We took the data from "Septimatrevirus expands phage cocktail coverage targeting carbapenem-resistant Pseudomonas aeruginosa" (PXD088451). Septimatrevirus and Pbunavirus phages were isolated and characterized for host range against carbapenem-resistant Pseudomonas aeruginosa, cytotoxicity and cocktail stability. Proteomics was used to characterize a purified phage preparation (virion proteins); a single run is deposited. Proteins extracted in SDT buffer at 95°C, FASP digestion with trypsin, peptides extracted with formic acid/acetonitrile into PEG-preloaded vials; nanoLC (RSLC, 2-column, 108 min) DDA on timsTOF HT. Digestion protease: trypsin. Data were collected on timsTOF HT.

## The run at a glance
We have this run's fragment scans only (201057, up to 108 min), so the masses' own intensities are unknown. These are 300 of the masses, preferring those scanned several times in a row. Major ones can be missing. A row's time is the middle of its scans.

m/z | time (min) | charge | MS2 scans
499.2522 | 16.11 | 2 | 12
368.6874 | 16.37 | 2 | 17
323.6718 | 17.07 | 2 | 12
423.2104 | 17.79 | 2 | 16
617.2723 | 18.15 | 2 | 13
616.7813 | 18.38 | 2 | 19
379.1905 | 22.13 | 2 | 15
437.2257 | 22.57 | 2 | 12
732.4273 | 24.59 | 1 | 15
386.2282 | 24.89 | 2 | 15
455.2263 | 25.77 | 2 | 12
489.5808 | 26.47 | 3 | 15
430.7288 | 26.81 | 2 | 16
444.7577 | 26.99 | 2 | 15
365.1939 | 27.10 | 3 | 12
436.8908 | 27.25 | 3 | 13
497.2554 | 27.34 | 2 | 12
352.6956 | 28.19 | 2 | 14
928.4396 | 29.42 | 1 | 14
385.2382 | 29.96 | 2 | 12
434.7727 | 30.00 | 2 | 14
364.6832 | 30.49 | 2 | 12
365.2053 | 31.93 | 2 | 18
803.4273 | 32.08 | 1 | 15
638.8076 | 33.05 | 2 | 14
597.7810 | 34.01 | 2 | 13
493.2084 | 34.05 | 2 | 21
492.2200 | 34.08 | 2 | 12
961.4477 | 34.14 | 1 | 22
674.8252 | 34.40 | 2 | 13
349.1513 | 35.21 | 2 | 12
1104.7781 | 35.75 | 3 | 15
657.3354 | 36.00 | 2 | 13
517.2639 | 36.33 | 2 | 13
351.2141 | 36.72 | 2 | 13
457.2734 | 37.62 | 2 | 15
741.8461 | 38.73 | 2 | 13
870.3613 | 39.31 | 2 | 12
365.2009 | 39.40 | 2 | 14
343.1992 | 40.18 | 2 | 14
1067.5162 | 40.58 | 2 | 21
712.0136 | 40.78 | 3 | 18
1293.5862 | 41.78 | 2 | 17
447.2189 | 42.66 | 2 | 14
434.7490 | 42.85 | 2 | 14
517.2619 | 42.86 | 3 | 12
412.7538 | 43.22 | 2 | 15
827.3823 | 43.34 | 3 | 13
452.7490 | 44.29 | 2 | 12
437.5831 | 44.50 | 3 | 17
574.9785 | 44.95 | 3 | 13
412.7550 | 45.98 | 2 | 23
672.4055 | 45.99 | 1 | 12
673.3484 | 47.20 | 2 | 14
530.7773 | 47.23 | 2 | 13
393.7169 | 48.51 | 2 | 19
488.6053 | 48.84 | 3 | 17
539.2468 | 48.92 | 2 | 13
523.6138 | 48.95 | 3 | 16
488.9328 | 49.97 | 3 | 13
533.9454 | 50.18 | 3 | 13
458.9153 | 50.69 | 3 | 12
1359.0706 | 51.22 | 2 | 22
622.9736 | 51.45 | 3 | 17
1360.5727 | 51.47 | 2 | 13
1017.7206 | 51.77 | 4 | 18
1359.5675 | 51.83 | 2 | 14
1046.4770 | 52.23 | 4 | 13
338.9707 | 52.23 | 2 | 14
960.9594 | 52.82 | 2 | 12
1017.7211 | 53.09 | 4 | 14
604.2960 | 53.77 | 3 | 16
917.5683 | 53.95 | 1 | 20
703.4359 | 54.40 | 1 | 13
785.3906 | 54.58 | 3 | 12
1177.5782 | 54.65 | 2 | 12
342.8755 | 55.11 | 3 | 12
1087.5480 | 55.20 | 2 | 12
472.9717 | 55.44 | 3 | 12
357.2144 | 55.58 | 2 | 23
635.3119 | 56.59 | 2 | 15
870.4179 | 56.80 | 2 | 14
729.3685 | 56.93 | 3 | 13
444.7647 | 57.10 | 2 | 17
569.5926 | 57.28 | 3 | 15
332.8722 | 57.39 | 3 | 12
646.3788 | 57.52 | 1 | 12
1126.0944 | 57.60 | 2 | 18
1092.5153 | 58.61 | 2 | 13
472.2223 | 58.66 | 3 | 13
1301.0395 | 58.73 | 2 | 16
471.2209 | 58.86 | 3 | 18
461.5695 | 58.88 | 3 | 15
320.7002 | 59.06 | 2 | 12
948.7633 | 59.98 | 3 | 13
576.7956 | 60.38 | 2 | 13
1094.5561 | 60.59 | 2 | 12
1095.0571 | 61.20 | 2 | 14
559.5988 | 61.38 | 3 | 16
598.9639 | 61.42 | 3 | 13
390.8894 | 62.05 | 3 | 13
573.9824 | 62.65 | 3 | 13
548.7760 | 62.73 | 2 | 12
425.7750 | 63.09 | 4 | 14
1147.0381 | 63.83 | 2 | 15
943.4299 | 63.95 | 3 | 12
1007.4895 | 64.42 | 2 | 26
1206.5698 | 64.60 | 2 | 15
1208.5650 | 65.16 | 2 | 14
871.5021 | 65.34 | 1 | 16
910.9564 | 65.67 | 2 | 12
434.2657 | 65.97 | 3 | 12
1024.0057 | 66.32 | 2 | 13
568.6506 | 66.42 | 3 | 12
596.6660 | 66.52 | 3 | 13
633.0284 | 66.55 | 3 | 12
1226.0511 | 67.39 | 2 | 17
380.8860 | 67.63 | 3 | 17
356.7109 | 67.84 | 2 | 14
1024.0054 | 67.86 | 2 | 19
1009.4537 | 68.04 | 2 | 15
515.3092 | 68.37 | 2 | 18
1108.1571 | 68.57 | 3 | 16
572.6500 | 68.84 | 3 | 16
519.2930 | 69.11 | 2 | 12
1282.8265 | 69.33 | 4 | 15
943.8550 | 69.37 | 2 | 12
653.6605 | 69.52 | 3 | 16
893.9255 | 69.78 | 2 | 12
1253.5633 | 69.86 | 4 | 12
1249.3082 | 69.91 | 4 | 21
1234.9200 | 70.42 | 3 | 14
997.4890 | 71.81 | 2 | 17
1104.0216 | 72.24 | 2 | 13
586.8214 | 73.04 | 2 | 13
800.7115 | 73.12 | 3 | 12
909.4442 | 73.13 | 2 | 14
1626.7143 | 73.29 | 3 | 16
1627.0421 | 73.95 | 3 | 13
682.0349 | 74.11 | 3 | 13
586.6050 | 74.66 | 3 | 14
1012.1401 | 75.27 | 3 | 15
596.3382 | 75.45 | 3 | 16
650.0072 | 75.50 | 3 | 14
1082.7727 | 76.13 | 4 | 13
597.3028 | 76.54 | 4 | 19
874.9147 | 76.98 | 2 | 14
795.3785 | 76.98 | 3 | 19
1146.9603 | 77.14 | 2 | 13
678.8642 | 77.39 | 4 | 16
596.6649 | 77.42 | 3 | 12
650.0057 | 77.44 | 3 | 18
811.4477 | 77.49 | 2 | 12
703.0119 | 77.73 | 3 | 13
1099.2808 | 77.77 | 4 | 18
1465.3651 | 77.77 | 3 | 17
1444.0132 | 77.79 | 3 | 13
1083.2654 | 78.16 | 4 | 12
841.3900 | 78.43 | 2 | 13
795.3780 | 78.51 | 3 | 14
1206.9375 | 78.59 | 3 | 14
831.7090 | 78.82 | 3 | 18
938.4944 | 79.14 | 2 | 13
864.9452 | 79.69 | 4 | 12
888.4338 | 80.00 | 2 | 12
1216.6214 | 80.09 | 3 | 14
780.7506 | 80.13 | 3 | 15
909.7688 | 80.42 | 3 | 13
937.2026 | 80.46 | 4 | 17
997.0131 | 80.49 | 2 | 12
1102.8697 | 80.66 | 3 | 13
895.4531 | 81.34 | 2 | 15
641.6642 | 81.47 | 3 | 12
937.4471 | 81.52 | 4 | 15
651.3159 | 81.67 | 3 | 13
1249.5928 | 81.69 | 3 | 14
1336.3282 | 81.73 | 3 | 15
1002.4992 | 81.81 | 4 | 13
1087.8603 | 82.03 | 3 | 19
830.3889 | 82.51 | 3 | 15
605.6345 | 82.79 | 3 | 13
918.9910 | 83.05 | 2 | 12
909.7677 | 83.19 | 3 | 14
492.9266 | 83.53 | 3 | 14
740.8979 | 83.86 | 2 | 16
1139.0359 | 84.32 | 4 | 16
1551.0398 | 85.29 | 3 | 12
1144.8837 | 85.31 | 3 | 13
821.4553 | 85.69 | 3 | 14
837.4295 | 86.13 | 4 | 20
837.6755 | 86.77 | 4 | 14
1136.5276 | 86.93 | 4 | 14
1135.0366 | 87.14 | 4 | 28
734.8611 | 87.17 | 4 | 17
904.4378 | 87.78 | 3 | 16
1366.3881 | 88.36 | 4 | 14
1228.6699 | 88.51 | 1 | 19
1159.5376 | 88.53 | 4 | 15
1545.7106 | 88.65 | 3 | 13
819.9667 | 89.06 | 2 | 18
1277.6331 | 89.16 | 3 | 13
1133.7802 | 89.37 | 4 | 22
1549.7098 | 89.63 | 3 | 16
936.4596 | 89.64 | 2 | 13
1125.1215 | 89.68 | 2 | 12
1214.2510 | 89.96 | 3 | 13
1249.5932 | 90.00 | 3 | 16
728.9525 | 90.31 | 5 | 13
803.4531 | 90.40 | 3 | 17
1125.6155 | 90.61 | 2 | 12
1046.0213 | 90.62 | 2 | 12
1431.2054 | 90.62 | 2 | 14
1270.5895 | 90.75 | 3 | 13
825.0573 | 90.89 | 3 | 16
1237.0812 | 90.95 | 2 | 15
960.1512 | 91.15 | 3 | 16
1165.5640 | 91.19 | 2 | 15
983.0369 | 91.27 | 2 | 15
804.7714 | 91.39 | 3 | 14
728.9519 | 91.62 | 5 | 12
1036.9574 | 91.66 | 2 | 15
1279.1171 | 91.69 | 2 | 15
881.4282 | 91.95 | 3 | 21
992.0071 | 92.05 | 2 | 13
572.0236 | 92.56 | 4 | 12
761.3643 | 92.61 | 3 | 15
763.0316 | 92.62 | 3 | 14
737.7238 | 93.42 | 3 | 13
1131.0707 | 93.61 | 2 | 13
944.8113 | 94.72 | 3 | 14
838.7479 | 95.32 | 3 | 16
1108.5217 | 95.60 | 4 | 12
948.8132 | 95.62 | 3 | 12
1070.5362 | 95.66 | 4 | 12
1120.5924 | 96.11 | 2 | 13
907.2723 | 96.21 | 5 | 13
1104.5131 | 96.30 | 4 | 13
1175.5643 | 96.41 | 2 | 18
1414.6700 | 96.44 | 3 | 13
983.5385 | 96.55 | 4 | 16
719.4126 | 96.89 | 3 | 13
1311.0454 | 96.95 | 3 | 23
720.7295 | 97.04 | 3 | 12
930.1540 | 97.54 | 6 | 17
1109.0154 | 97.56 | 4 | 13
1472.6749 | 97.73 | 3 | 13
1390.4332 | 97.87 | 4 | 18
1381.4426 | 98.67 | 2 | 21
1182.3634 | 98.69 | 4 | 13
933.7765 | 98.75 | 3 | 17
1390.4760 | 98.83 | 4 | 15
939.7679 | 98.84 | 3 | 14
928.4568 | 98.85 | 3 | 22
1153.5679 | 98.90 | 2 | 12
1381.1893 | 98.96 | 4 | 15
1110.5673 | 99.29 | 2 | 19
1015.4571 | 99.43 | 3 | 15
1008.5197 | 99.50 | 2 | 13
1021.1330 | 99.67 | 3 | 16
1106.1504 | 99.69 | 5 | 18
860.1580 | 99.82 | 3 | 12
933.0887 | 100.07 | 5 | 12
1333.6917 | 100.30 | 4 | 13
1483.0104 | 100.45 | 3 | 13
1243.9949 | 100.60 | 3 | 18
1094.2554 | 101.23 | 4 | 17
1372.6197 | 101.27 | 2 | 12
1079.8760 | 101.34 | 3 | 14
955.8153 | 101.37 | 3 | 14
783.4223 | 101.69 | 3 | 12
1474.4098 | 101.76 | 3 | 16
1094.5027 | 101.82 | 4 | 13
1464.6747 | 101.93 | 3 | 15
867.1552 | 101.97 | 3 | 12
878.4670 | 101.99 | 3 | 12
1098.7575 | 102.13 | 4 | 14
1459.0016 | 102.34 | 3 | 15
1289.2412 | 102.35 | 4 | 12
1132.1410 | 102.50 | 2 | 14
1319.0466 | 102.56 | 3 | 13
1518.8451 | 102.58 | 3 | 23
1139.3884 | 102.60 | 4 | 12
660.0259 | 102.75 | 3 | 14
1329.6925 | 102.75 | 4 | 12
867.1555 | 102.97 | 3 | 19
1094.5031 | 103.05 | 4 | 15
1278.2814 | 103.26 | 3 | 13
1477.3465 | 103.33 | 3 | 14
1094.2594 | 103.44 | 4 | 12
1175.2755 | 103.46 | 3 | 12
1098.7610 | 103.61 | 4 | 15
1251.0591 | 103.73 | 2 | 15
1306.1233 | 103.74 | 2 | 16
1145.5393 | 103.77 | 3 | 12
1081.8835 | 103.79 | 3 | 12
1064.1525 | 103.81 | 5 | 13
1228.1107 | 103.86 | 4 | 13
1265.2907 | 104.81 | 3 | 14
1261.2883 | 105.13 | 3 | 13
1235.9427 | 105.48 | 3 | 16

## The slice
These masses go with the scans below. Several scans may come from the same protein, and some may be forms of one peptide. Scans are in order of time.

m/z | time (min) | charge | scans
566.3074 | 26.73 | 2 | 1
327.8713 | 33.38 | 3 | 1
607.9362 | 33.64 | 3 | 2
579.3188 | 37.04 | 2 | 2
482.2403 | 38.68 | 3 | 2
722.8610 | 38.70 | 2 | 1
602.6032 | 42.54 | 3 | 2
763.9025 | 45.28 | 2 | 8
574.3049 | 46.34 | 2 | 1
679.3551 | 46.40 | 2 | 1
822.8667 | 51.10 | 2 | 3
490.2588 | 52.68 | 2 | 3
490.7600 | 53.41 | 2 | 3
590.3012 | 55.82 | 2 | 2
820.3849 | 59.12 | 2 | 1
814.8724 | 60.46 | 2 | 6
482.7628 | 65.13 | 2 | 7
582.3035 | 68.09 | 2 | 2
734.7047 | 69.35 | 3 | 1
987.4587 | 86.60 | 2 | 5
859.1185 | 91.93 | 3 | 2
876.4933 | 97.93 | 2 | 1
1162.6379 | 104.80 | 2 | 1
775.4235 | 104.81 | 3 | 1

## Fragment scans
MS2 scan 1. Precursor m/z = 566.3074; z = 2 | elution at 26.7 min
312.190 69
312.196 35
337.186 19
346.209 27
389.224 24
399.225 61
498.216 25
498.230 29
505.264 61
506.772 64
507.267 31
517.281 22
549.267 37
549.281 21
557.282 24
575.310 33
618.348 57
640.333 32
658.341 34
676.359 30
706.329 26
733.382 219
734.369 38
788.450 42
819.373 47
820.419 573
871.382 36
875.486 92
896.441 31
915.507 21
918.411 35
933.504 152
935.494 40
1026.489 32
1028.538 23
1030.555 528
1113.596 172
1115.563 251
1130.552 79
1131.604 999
What it could be:
#1 TPLSGTTQQAK | 0.99
Assigned peaks:
  346.209 y3
  575.310 y5
  676.359 y6
  733.382 y7
  820.419 y8
  933.504 y9
  1030.555 y10
  312.190 b3
  399.225 b4
  557.282 b6
  658.341 b7
  915.507 y9-H2O
  506.772 y10-H2O(2+)
  507.267 y10-NH3(2+)
  640.333 b7-H2O
  896.441 b9-H2O
  1131.604 precursor

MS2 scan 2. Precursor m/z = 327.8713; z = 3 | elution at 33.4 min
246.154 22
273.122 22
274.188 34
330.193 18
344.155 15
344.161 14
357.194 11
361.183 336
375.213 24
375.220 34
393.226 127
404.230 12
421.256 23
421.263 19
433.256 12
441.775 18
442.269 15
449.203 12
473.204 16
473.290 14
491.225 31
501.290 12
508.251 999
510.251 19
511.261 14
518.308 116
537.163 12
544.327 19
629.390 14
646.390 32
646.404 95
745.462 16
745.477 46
What it could be:
#1 VHVKPFVR | 0.98
Assigned peaks:
  274.188 y2
  421.256 y3
  518.308 y4
  646.404 y5
  745.477 y6
  441.775 y7(2+)
  404.230 y3-NH3
  501.290 y4-NH3
  433.256 y7-NH3(2+)
  544.327 b5-NH3

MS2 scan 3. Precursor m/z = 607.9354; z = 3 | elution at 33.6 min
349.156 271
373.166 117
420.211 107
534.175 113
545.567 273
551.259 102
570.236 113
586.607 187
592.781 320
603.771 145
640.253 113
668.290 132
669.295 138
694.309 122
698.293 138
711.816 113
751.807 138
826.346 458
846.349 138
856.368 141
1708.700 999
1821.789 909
What it could be:
#1 LGGGDSSM[Oxidation]FDSHPGSQAR | 0.90
Assigned peaks:
  420.211 y8(2+)
  551.259 y10(2+)
  668.290 y12(2+)
  711.816 y13(2+)
  826.346 y16(2+)
  1708.700 y17
  570.236 y17(3+)
  846.349 y17-NH3(2+)
  1821.789 precursor

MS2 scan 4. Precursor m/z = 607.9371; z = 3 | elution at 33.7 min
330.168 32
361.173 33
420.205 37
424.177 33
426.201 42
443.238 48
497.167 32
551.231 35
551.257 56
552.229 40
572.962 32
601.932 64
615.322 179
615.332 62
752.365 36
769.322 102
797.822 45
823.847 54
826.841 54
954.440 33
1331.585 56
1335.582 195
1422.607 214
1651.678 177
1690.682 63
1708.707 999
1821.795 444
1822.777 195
The same precursor as scan 3 and at about the same time. Recurring here: that scan's y8(2+), y10(2+) and y17.
What it could be:
#1 LGGGDSSM[Oxidation]FDSHPGSQAR | 0.99
Assigned peaks:
  615.322 y6
  420.205 y8(2+)
  954.440 y9
  551.257 y10(2+)
  1335.582 y12
  1422.607 y13
  769.322 y14(2+)
  1651.678 y16
  551.231 y16(3+)
  1708.707 y17
  443.238 y4-H2O
  1690.682 y17-H2O
  601.932 precursor-H2O(3+)
  1821.795 precursor
  497.167 internal SM[Oxidation]FD

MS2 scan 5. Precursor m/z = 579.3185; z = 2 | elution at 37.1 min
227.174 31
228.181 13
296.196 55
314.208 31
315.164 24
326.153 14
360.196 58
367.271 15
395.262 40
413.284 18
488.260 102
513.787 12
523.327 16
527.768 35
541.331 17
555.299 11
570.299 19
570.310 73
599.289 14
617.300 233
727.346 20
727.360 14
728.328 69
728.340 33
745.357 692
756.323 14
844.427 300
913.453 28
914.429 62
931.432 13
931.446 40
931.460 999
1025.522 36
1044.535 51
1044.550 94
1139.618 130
What it could be:
#1 LLSVQEQGQR | 0.99
Assigned peaks:
  360.196 y3
  488.260 y4
  617.300 y5
  745.357 y6
  844.427 y7
  931.460 y8
  1044.550 y9
  227.174 b2
  314.208 b3
  413.284 b4
  541.331 b5
  599.289 y5-H2O
  727.346 y6-H2O
  728.328 y6-NH3
  913.453 y8-H2O
  914.429 y8-NH3
  296.196 b3-H2O
  395.262 b4-H2O
  523.327 b5-H2O
  570.310 precursor-H2O(2+)
  315.164 internal SVQ

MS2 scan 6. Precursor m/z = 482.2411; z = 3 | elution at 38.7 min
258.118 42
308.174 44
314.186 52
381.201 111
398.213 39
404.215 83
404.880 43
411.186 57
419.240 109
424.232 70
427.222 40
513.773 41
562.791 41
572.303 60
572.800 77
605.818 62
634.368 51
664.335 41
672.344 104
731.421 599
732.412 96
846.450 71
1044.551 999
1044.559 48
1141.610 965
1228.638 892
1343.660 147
What it could be:
#1 TDSPPTDPSKPFR | 0.99
Assigned peaks:
  419.240 y3
  634.368 y5
  731.421 y6
  846.450 y7
  1044.551 y9
  1141.610 y10
  1228.638 y11
  1343.660 y12
  672.344 y12(2+)
  513.773 y9-H2O(2+)
  562.791 y10-NH3(2+)
  605.818 y11-H2O(2+)
  411.186 internal PPTD

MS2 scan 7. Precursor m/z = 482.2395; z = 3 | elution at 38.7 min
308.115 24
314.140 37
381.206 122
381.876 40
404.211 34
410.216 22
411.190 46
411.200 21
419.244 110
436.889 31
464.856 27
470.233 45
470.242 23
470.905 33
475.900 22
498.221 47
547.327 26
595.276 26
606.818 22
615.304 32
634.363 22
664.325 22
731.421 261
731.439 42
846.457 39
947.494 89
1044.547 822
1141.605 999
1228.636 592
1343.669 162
Same precursor as scan 6 and at about the same time. Shared peaks include that scan's y3, y5, y6, y7, y9, y10, y11 and y12.
What it could be:
#1 TDSPPTDPSKPFR | 0.99
Assigned peaks:
  419.244 y3
  547.327 y4
  634.363 y5
  731.421 y6
  846.457 y7
  947.494 y8
  1044.547 y9
  1141.605 y10
  381.206 y10(3+)
  1228.636 y11
  410.216 y11(3+)
  1343.669 y12
  498.221 b5
  411.190 internal PPTD
  595.276 internal PPTDPS

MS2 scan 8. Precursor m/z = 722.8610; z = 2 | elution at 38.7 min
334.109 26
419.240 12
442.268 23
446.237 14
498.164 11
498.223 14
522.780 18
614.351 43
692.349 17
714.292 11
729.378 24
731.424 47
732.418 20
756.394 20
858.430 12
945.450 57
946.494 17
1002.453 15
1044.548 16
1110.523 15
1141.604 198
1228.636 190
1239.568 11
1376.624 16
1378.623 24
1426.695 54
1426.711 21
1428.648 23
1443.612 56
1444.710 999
The same neutral mass as scan 6, in a different charge state and at about the same time. The peaks in common include scan 6's y3, y6, y9, y10 and y11.
What it could be:
#1 TDSPPTDPSKPFR | 0.99
Assigned peaks:
  419.240 y3
  731.424 y6
  1044.548 y9
  522.780 y9(2+)
  1141.604 y10
  1228.636 y11
  498.223 b5
  714.292 b7
  1444.710 precursor
Another precursor seems to contribute: GM[Oxidation]EYSEDPEQIK, 2+, precursor 721.31. Ions: b3 334.109, y5 614.351, y6 729.378, y8 945.450

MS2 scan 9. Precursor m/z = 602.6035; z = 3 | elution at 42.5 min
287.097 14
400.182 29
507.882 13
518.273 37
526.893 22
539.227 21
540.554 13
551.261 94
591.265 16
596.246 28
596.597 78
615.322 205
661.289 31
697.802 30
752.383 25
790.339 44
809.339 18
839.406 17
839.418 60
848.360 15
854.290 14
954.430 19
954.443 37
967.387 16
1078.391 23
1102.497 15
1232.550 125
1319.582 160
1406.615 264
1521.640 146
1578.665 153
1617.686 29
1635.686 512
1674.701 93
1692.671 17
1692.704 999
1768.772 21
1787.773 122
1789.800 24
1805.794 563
Relative to scan 4, this peptide measures about 16.00 Da lighter. Shared peaks include that scan's y6, y9 and y10(2+). Moved by the same mass: scan 4's y12 to 1319.582, y13 to 1406.615, y16 to 1635.686, y17 to 1692.704.
What it could be:
#1 LGGGDSSMFDSHPGSQAR | 0.99
Assigned peaks:
  518.273 y5
  615.322 y6
  752.383 y7
  839.406 y8
  954.443 y9
  551.261 y10(2+)
  1232.550 y11
  1319.582 y12
  1406.615 y13
  1521.640 y14
  1578.665 y15
  526.893 y15(3+)
  1635.686 y16
  1692.704 y17
  400.182 b5
  967.387 b10
  596.246 b12(2+)
  1617.686 y16-H2O
  809.339 y16-H2O(2+)
  1674.701 y17-H2O
  596.597 precursor-H2O(3+)
  1805.794 precursor
  287.097 internal GGGD

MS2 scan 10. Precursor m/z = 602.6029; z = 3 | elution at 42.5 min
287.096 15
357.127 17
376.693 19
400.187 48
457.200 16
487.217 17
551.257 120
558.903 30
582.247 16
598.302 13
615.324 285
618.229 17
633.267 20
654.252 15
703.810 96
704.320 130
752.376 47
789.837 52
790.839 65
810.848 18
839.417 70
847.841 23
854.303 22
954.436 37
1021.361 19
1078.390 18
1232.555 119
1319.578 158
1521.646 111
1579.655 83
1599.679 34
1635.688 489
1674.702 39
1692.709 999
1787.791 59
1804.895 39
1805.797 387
The same precursor as scan 9 and at about the same time. Recurring here: that scan's y8, y9, y10(2+), y11, y12, y14, y16 and y17.
What it could be:
#1 LGGGDSSMFDSHPGSQAR | 0.99
Assigned peaks:
  615.324 y6
  752.376 y7
  376.693 y7(2+)
  839.417 y8
  954.436 y9
  551.257 y10(2+)
  1232.555 y11
  1319.578 y12
  703.810 y13(2+)
  1521.646 y14
  789.837 y15(2+)
  1635.688 y16
  1692.709 y17
  400.187 b5
  487.217 b6
  598.302 y6-NH3
  1674.702 y17-H2O
  1805.797 precursor

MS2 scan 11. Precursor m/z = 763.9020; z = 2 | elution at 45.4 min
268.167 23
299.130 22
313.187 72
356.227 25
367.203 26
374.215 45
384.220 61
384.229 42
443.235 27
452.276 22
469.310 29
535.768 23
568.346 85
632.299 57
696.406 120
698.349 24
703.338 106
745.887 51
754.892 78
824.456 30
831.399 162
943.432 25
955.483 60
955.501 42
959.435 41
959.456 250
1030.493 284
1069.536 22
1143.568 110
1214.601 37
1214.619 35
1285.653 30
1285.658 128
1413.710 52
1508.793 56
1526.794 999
What it could be:
#1 LQAALAQQAEEGAAR | 0.99
Assigned peaks:
  374.215 y4
  632.299 y6
  703.338 y7
  831.399 y8
  959.456 y9
  1030.493 y10
  1143.568 y11
  1214.619 y12
  1285.653 y13
  1413.710 y14
  313.187 b3
  568.346 b6
  696.406 b7
  824.456 b8
  698.349 y14-H2O(2+)
  754.892 precursor-H2O(2+)
  1526.794 precursor

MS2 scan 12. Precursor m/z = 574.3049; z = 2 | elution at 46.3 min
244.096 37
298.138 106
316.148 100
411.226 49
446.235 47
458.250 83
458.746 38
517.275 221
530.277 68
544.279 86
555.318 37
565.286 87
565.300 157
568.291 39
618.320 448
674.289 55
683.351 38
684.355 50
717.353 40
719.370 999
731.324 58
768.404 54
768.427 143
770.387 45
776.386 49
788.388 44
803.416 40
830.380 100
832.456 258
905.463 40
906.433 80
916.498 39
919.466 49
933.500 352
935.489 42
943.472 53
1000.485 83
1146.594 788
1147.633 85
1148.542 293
What it could be:
#1 DVTLTTADGVR | 0.99
Assigned peaks:
  446.235 y4
  517.275 y5
  618.320 y6
  719.370 y7
  832.456 y8
  933.500 y9
  316.148 b3
  530.277 b5
  458.250 y9-H2O(2+)
  458.746 y9-NH3(2+)
  298.138 b3-H2O
  411.226 b4-H2O
  684.355 b7-H2O
  565.300 precursor-H2O(2+)

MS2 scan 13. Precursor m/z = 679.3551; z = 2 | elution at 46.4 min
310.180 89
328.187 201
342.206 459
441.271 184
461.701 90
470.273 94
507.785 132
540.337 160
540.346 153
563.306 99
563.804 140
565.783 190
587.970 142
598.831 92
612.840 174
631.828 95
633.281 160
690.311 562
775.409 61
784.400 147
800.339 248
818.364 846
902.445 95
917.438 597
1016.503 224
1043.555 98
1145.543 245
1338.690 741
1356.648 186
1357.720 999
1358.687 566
What it could be:
#1 LVEVVQGDREVD | 0.99
Assigned peaks:
  633.281 y5
  690.311 y6
  818.364 y7
  917.438 y8
  1016.503 y9
  1145.543 y10
  342.206 b3
  441.271 b4
  540.337 b5
  563.306 b10(2+)
  612.840 b11(2+)
  800.339 y7-H2O
  328.187 internal VEV

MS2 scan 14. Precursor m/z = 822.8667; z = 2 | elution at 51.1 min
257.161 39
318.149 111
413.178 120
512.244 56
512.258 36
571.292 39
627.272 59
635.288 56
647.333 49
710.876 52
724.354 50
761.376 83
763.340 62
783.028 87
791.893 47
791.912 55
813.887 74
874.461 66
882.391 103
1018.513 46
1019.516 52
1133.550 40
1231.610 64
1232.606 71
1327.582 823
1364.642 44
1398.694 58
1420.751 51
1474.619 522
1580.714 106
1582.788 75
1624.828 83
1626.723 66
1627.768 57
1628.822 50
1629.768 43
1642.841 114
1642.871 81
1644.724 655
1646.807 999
What it could be:
#1 GLM[Oxidation]PGYQSADEFADK | 0.90
Assigned peaks:
  882.391 y8
  1327.582 y12
  1474.619 y13
  318.149 b3
  635.288 b6
  763.340 b7
  571.292 b6-CH4SO
  1644.724 precursor

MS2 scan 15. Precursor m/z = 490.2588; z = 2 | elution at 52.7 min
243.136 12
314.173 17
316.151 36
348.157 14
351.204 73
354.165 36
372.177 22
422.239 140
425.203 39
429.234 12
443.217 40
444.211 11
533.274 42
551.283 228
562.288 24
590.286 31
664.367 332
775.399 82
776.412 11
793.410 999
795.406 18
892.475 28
What it could be:
#1 SVEIEAFGK | 0.99
Assigned peaks:
  351.204 y3
  422.239 y4
  551.283 y5
  664.367 y6
  793.410 y7
  892.475 y8
  316.151 b3
  429.234 b4
  533.274 y5-H2O
  775.399 y7-H2O
  243.136 internal EI
  314.173 internal IEA
  348.157 internal EAF
  354.165 internal EIE-H2O
  372.177 internal EIE
  443.217 internal EIEA

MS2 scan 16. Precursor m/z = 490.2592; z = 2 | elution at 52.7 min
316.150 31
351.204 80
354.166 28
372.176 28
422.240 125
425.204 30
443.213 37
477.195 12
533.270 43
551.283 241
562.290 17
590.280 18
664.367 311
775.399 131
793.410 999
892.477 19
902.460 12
Same precursor as scan 15 and at about the same time. Shared peaks include scan 15's b3, y3, y4, y5, y6, y7 and y8.
What it could be:
#1 SVEIEAFGK | 0.99
Assigned peaks:
  351.204 y3
  422.240 y4
  551.283 y5
  664.367 y6
  793.410 y7
  892.477 y8
  316.150 b3
  533.270 y5-H2O
  775.399 y7-H2O
  354.166 internal EIE-H2O
  372.176 internal EIE
  443.213 internal EIEA

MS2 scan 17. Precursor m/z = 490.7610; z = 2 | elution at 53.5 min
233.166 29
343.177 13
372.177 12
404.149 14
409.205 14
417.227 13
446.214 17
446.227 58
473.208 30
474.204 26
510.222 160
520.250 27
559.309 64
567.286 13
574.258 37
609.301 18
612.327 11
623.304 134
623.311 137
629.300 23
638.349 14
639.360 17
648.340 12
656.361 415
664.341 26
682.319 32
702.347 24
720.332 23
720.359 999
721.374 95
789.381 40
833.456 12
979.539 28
What it could be:
#1 FLPLDM[Oxidation]TK | 0.95
Assigned peaks:
  510.222 y4
  623.304 y5
  720.359 y6
  833.456 y7
  417.227 y7(2+)
  446.227 y4-CH4SO
  559.309 y5-CH4SO
  656.361 y6-CH4SO
  702.347 y6-H2O
  233.166 a2
  473.208 internal PLDM[Oxidation]

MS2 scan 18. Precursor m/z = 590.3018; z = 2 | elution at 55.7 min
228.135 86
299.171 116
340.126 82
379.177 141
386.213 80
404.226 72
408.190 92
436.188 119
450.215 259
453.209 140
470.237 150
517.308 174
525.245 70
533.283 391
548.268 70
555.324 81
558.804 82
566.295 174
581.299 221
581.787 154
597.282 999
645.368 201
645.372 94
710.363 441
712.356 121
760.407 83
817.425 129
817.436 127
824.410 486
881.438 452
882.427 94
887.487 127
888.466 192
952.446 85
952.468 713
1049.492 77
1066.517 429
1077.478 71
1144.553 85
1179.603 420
What it could be:
#1 INAGNLFAGM[Oxidation]R | 0.99
Assigned peaks:
  379.177 y3
  450.215 y4
  597.282 y5
  710.363 y6
  824.410 y7
  881.438 y8
  952.468 y9
  1066.517 y10
  228.135 b2
  299.171 b3
  470.237 b5
  386.213 y4-CH4SO
  533.283 y5-CH4SO
  760.407 y7-CH4SO
  817.436 y8-CH4SO
  888.466 y9-CH4SO
  1049.492 y10-NH3
  525.245 y10-NH3(2+)
  453.209 b5-NH3
  566.295 b6-NH3
  581.299 precursor-H2O(2+)
  581.787 precursor-NH3(2+)
  1179.603 precursor

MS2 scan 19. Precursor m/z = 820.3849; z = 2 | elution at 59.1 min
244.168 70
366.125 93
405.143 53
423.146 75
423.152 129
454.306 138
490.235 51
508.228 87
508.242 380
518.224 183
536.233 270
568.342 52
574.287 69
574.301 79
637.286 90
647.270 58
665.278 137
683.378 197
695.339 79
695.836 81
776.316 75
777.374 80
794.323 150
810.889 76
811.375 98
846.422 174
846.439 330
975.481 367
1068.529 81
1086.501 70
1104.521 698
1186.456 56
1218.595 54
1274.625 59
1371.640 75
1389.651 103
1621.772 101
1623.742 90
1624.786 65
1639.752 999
What it could be:
#1 SYDGIEEYDNPLPK | 0.99
Assigned peaks:
  244.168 y2
  454.306 y4
  568.342 y5
  683.378 y6
  846.439 y7
  975.481 y8
  1104.521 y9
  1274.625 y11
  1389.651 y12
  695.339 y12(2+)
  366.125 b3
  423.152 b4
  536.233 b5
  665.278 b6
  794.323 b7
  1186.456 b10
  1086.501 y9-H2O
  1371.640 y12-H2O
  405.143 b4-H2O
  518.224 b5-H2O
  647.270 b6-H2O
  776.316 b7-H2O
  508.242 a5
  637.286 a6
  811.375 precursor-H2O(2+)
  1639.752 precursor
  695.836 y12(2+) 13C

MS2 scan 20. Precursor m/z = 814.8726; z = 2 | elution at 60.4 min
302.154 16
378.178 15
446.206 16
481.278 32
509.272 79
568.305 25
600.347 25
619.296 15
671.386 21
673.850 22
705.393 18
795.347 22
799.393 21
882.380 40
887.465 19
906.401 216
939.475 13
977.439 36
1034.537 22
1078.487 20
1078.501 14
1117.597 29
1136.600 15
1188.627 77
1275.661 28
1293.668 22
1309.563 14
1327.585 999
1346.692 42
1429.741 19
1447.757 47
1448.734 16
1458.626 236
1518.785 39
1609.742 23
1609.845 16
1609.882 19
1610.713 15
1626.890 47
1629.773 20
Compared with scan 14, this peptide measures about 15.99 Da lighter. The peaks in common include that scan's y8 and y12. Moved by the same mass: that scan's b3 to 302.154, b6 to 619.296, y13 to 1458.626.
What it could be:
#1 GLMPGYQSADEFADK | 0.90
Assigned peaks:
  795.347 y7
  882.380 y8
  1327.585 y12
  1458.626 y13
  302.154 b3
  619.296 b6
  1309.563 y12-H2O
  446.206 internal PGYQ

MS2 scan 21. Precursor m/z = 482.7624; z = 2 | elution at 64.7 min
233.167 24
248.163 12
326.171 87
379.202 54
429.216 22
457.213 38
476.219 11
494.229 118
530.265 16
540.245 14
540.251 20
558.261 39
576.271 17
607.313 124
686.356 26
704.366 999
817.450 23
Against scan 17, this peptide measures about 16.00 Da lighter. Moved by the same mass: scan 17's y4 to 494.229, y5 to 607.313, y6 to 704.366, y7 to 817.450.
What it could be:
#1 FLPLDMTK | 0.99
Assigned peaks:
  248.163 y2
  379.202 y3
  494.229 y4
  607.313 y5
  704.366 y6
  817.450 y7
  476.219 y4-H2O
  686.356 y6-H2O
  233.167 a2
  326.171 internal PLD
  457.213 internal PLDM
  558.261 internal PLDMT

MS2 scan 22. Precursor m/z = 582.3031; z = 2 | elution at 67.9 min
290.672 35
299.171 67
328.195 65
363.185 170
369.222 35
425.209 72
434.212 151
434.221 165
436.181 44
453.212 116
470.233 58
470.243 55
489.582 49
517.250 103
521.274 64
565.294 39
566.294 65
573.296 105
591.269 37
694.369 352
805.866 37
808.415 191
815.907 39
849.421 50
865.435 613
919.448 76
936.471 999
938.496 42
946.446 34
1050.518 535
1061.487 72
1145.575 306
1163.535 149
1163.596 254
Compared with scan 18, the neutral mass is about 16.00 Da lighter. The peaks in common include that scan's b3 and b5. Moved by the same mass: scan 18's y3 to 363.185, y4 to 434.221, y6 to 694.369, y7 to 808.415, y8 to 865.435.
What it could be:
#1 INAGNLFAGMR | 0.99
Assigned peaks:
  363.185 y3
  434.221 y4
  694.369 y6
  808.415 y7
  865.435 y8
  936.471 y9
  1050.518 y10
  299.171 b3
  470.233 b5
  919.448 y9-NH3
  517.250 y10-NH3(2+)
  453.212 b5-NH3
  566.294 b6-NH3
  573.296 precursor-H2O(2+)
  1163.596 precursor

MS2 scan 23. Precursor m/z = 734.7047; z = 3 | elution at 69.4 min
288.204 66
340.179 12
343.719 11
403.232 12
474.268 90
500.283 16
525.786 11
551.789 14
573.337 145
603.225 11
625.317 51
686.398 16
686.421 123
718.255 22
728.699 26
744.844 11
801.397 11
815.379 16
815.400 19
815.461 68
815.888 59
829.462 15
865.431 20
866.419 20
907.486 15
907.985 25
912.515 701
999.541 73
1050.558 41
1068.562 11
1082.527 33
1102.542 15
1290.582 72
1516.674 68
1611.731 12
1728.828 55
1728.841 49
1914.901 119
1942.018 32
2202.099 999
What it could be: unidentified

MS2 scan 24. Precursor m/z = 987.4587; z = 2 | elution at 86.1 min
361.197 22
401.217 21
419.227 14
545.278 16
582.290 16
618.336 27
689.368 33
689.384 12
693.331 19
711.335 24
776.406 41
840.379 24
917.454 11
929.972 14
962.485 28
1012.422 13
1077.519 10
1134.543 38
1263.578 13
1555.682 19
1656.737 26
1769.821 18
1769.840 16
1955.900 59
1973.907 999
What it could be:
#1 FGLTYEEGDWSAGSLWR | 0.99
Assigned peaks:
  361.197 y2
  618.336 y5
  689.368 y6
  776.406 y7
  962.485 y8
  1077.519 y9
  1134.543 y10
  1263.578 y11
  1555.682 y13
  1656.737 y14
  1769.821 y15
  419.227 b4
  582.290 b5
  711.335 b6
  840.379 b7
  1012.422 b9
  401.217 b4-H2O
  693.331 b6-H2O
  1973.907 precursor

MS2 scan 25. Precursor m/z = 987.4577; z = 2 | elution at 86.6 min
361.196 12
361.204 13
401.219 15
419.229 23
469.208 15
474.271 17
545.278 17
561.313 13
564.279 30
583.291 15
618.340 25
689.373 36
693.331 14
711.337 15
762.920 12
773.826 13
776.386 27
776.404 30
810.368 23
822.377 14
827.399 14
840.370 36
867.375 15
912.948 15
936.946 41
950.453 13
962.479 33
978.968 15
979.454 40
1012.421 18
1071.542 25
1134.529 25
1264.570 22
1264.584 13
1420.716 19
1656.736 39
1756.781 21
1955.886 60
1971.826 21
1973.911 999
Same precursor as scan 24 and at about the same time. The peaks in common include scan 24's b9, y2, y5, y6, y7, y8, y10 and y14.
What it could be:
#1 FGLTYEEGDWSAGSLWR | 0.99
Assigned peaks:
  361.196 y2
  561.313 y4
  618.340 y5
  689.373 y6
  776.404 y7
  962.479 y8
  1134.529 y10
  1656.736 y14
  419.229 b4
  711.337 b6
  840.370 b7
  1012.421 b9
  401.219 b4-H2O
  564.279 b5-H2O
  693.331 b6-H2O
  822.377 b7-H2O
  1973.911 precursor

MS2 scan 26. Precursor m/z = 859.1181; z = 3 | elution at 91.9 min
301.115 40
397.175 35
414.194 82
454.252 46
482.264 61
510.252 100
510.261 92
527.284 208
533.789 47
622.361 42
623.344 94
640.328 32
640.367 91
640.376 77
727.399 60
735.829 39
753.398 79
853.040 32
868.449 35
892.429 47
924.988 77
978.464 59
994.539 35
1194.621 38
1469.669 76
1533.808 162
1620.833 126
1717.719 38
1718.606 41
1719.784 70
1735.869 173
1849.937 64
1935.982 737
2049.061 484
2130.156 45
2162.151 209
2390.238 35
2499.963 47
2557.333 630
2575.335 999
What it could be:
#1 QGDLLISLDSPELEAQLDALHAAR | 0.99
Assigned peaks:
  454.252 y4
  753.398 y7
  994.539 y9
  1194.621 y11
  1533.808 y14
  1620.833 y15
  1735.869 y16
  924.988 y17(2+)
  1935.982 y18
  2049.061 y19
  2162.151 y20
  2390.238 y22
  301.115 b3
  414.194 b4
  527.284 b5
  640.367 b6
  727.399 b7
  397.175 b4-NH3
  510.252 b5-NH3
  622.361 b6-H2O
  623.344 b6-NH3
  2575.335 precursor

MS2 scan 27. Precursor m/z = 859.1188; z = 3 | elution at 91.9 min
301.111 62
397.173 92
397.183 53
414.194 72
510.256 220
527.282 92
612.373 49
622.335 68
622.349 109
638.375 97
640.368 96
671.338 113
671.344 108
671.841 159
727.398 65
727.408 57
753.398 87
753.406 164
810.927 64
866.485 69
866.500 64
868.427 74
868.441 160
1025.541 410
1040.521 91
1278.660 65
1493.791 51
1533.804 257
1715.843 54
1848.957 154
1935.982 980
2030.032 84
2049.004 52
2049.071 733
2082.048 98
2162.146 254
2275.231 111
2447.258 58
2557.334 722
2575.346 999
Same precursor as scan 26 and at about the same time. Recurring here: that scan's b5, b6, b7, y7, y14, y18, y19 and y20.
What it could be:
#1 QGDLLISLDSPELEAQLDALHAAR | 0.99
Assigned peaks:
  638.375 y6
  753.398 y7
  866.485 y8
  1533.804 y14
  810.927 y15(2+)
  868.441 y16(2+)
  1848.957 y17
  1935.982 y18
  2049.071 y19
  2162.146 y20
  2275.231 y21
  2447.258 y23
  301.111 b3
  414.194 b4
  527.282 b5
  640.368 b6
  727.398 b7
  397.173 b4-NH3
  510.256 b5-NH3
  622.349 b6-H2O
  612.373 a6
  2575.346 precursor

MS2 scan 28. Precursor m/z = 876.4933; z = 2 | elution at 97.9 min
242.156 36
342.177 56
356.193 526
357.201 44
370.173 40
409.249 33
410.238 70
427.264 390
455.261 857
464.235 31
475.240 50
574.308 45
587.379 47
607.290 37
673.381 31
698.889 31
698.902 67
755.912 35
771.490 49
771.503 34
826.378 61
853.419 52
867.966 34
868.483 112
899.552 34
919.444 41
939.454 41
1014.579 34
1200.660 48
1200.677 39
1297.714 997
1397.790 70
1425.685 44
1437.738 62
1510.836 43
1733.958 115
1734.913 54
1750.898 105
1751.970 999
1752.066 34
What it could be:
#1 LQNVPWDQALDLVLK | 0.99
Assigned peaks:
  587.379 y5
  771.503 y7
  899.552 y8
  1014.579 y9
  1200.660 y10
  1297.714 y11
  698.889 y12(2+)
  1510.836 y13
  755.912 y13(2+)
  356.193 b3
  455.261 b4
  853.419 b7
  427.264 a4
  867.966 precursor-NH3(2+)
  1751.970 precursor
  342.177 internal QNV

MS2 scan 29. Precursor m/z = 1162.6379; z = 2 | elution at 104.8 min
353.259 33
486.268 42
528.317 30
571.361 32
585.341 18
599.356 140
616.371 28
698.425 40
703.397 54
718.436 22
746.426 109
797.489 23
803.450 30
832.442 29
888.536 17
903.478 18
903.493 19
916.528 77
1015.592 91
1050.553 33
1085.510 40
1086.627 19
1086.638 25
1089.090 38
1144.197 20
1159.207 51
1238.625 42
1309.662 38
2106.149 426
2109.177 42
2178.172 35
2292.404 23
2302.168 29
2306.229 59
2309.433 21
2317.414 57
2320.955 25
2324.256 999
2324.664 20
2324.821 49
What it could be:
#1 FAPLGIFGLVASTFAESGVEALK | 0.99
Assigned peaks:
  616.371 y6
  703.397 y7
  832.442 y8
  903.478 y9
  1050.553 y10
  1238.625 y12
  1309.662 y13
  2106.149 y21
  1089.090 y22(2+)
  486.268 b5
  599.356 b6
  746.426 b7
  803.450 b8
  916.528 b9
  1015.592 b10
  1086.638 b11
  2178.172 b22
  571.361 a6
  888.536 a9
  2324.256 precursor
  528.317 internal PLGIF
  585.341 internal PLGIFG

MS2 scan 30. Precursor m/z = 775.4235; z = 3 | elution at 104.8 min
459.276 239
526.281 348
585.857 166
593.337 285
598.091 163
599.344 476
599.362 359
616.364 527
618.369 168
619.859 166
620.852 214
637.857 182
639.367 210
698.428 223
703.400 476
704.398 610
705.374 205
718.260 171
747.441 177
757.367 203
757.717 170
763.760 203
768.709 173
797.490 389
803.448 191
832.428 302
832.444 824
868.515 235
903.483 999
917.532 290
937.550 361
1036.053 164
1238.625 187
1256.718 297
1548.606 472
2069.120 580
The same neutral mass as scan 29, in a different charge state and at about the same time. Shared peaks include that scan's b6, b8, y6, y7, y8, y9 and y12.
What it could be:
#1 FAPLGIFGLVASTFAESGVEALK | 0.90
Assigned peaks:
  616.364 y6
  703.400 y7
  832.444 y8
  903.483 y9
  1238.625 y12
  599.362 b6
  803.448 b8
  599.344 y6-NH3
  1256.718 b13-H2O

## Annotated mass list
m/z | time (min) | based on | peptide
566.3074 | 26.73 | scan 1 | TPLSGTTQQAK
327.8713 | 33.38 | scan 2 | VHVKPFVR
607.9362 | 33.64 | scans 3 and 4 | LGGGDSSM[Oxidation]FDSHPGSQAR
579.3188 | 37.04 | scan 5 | LLSVQEQGQR
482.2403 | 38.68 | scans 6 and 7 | TDSPPTDPSKPFR
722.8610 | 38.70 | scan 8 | TDSPPTDPSKPFR
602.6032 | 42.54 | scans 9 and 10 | LGGGDSSMFDSHPGSQAR
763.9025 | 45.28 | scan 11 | LQAALAQQAEEGAAR
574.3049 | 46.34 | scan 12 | DVTLTTADGVR
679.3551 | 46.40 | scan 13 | LVEVVQGDREVD
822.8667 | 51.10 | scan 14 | GLM[Oxidation]PGYQSADEFADK
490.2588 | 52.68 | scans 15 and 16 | SVEIEAFGK
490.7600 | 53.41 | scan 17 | FLPLDM[Oxidation]TK
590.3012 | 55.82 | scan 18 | INAGNLFAGM[Oxidation]R
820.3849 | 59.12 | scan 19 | SYDGIEEYDNPLPK
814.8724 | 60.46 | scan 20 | GLMPGYQSADEFADK
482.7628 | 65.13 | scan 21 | FLPLDMTK
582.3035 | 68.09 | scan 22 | INAGNLFAGMR
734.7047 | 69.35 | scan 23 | no label
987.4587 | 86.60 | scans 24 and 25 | FGLTYEEGDWSAGSLWR
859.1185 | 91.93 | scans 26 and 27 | QGDLLISLDSPELEAQLDALHAAR
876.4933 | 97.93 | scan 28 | LQNVPWDQALDLVLK
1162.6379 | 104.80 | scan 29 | FAPLGIFGLVASTFAESGVEALK
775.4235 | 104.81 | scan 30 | FAPLGIFGLVASTFAESGVEALK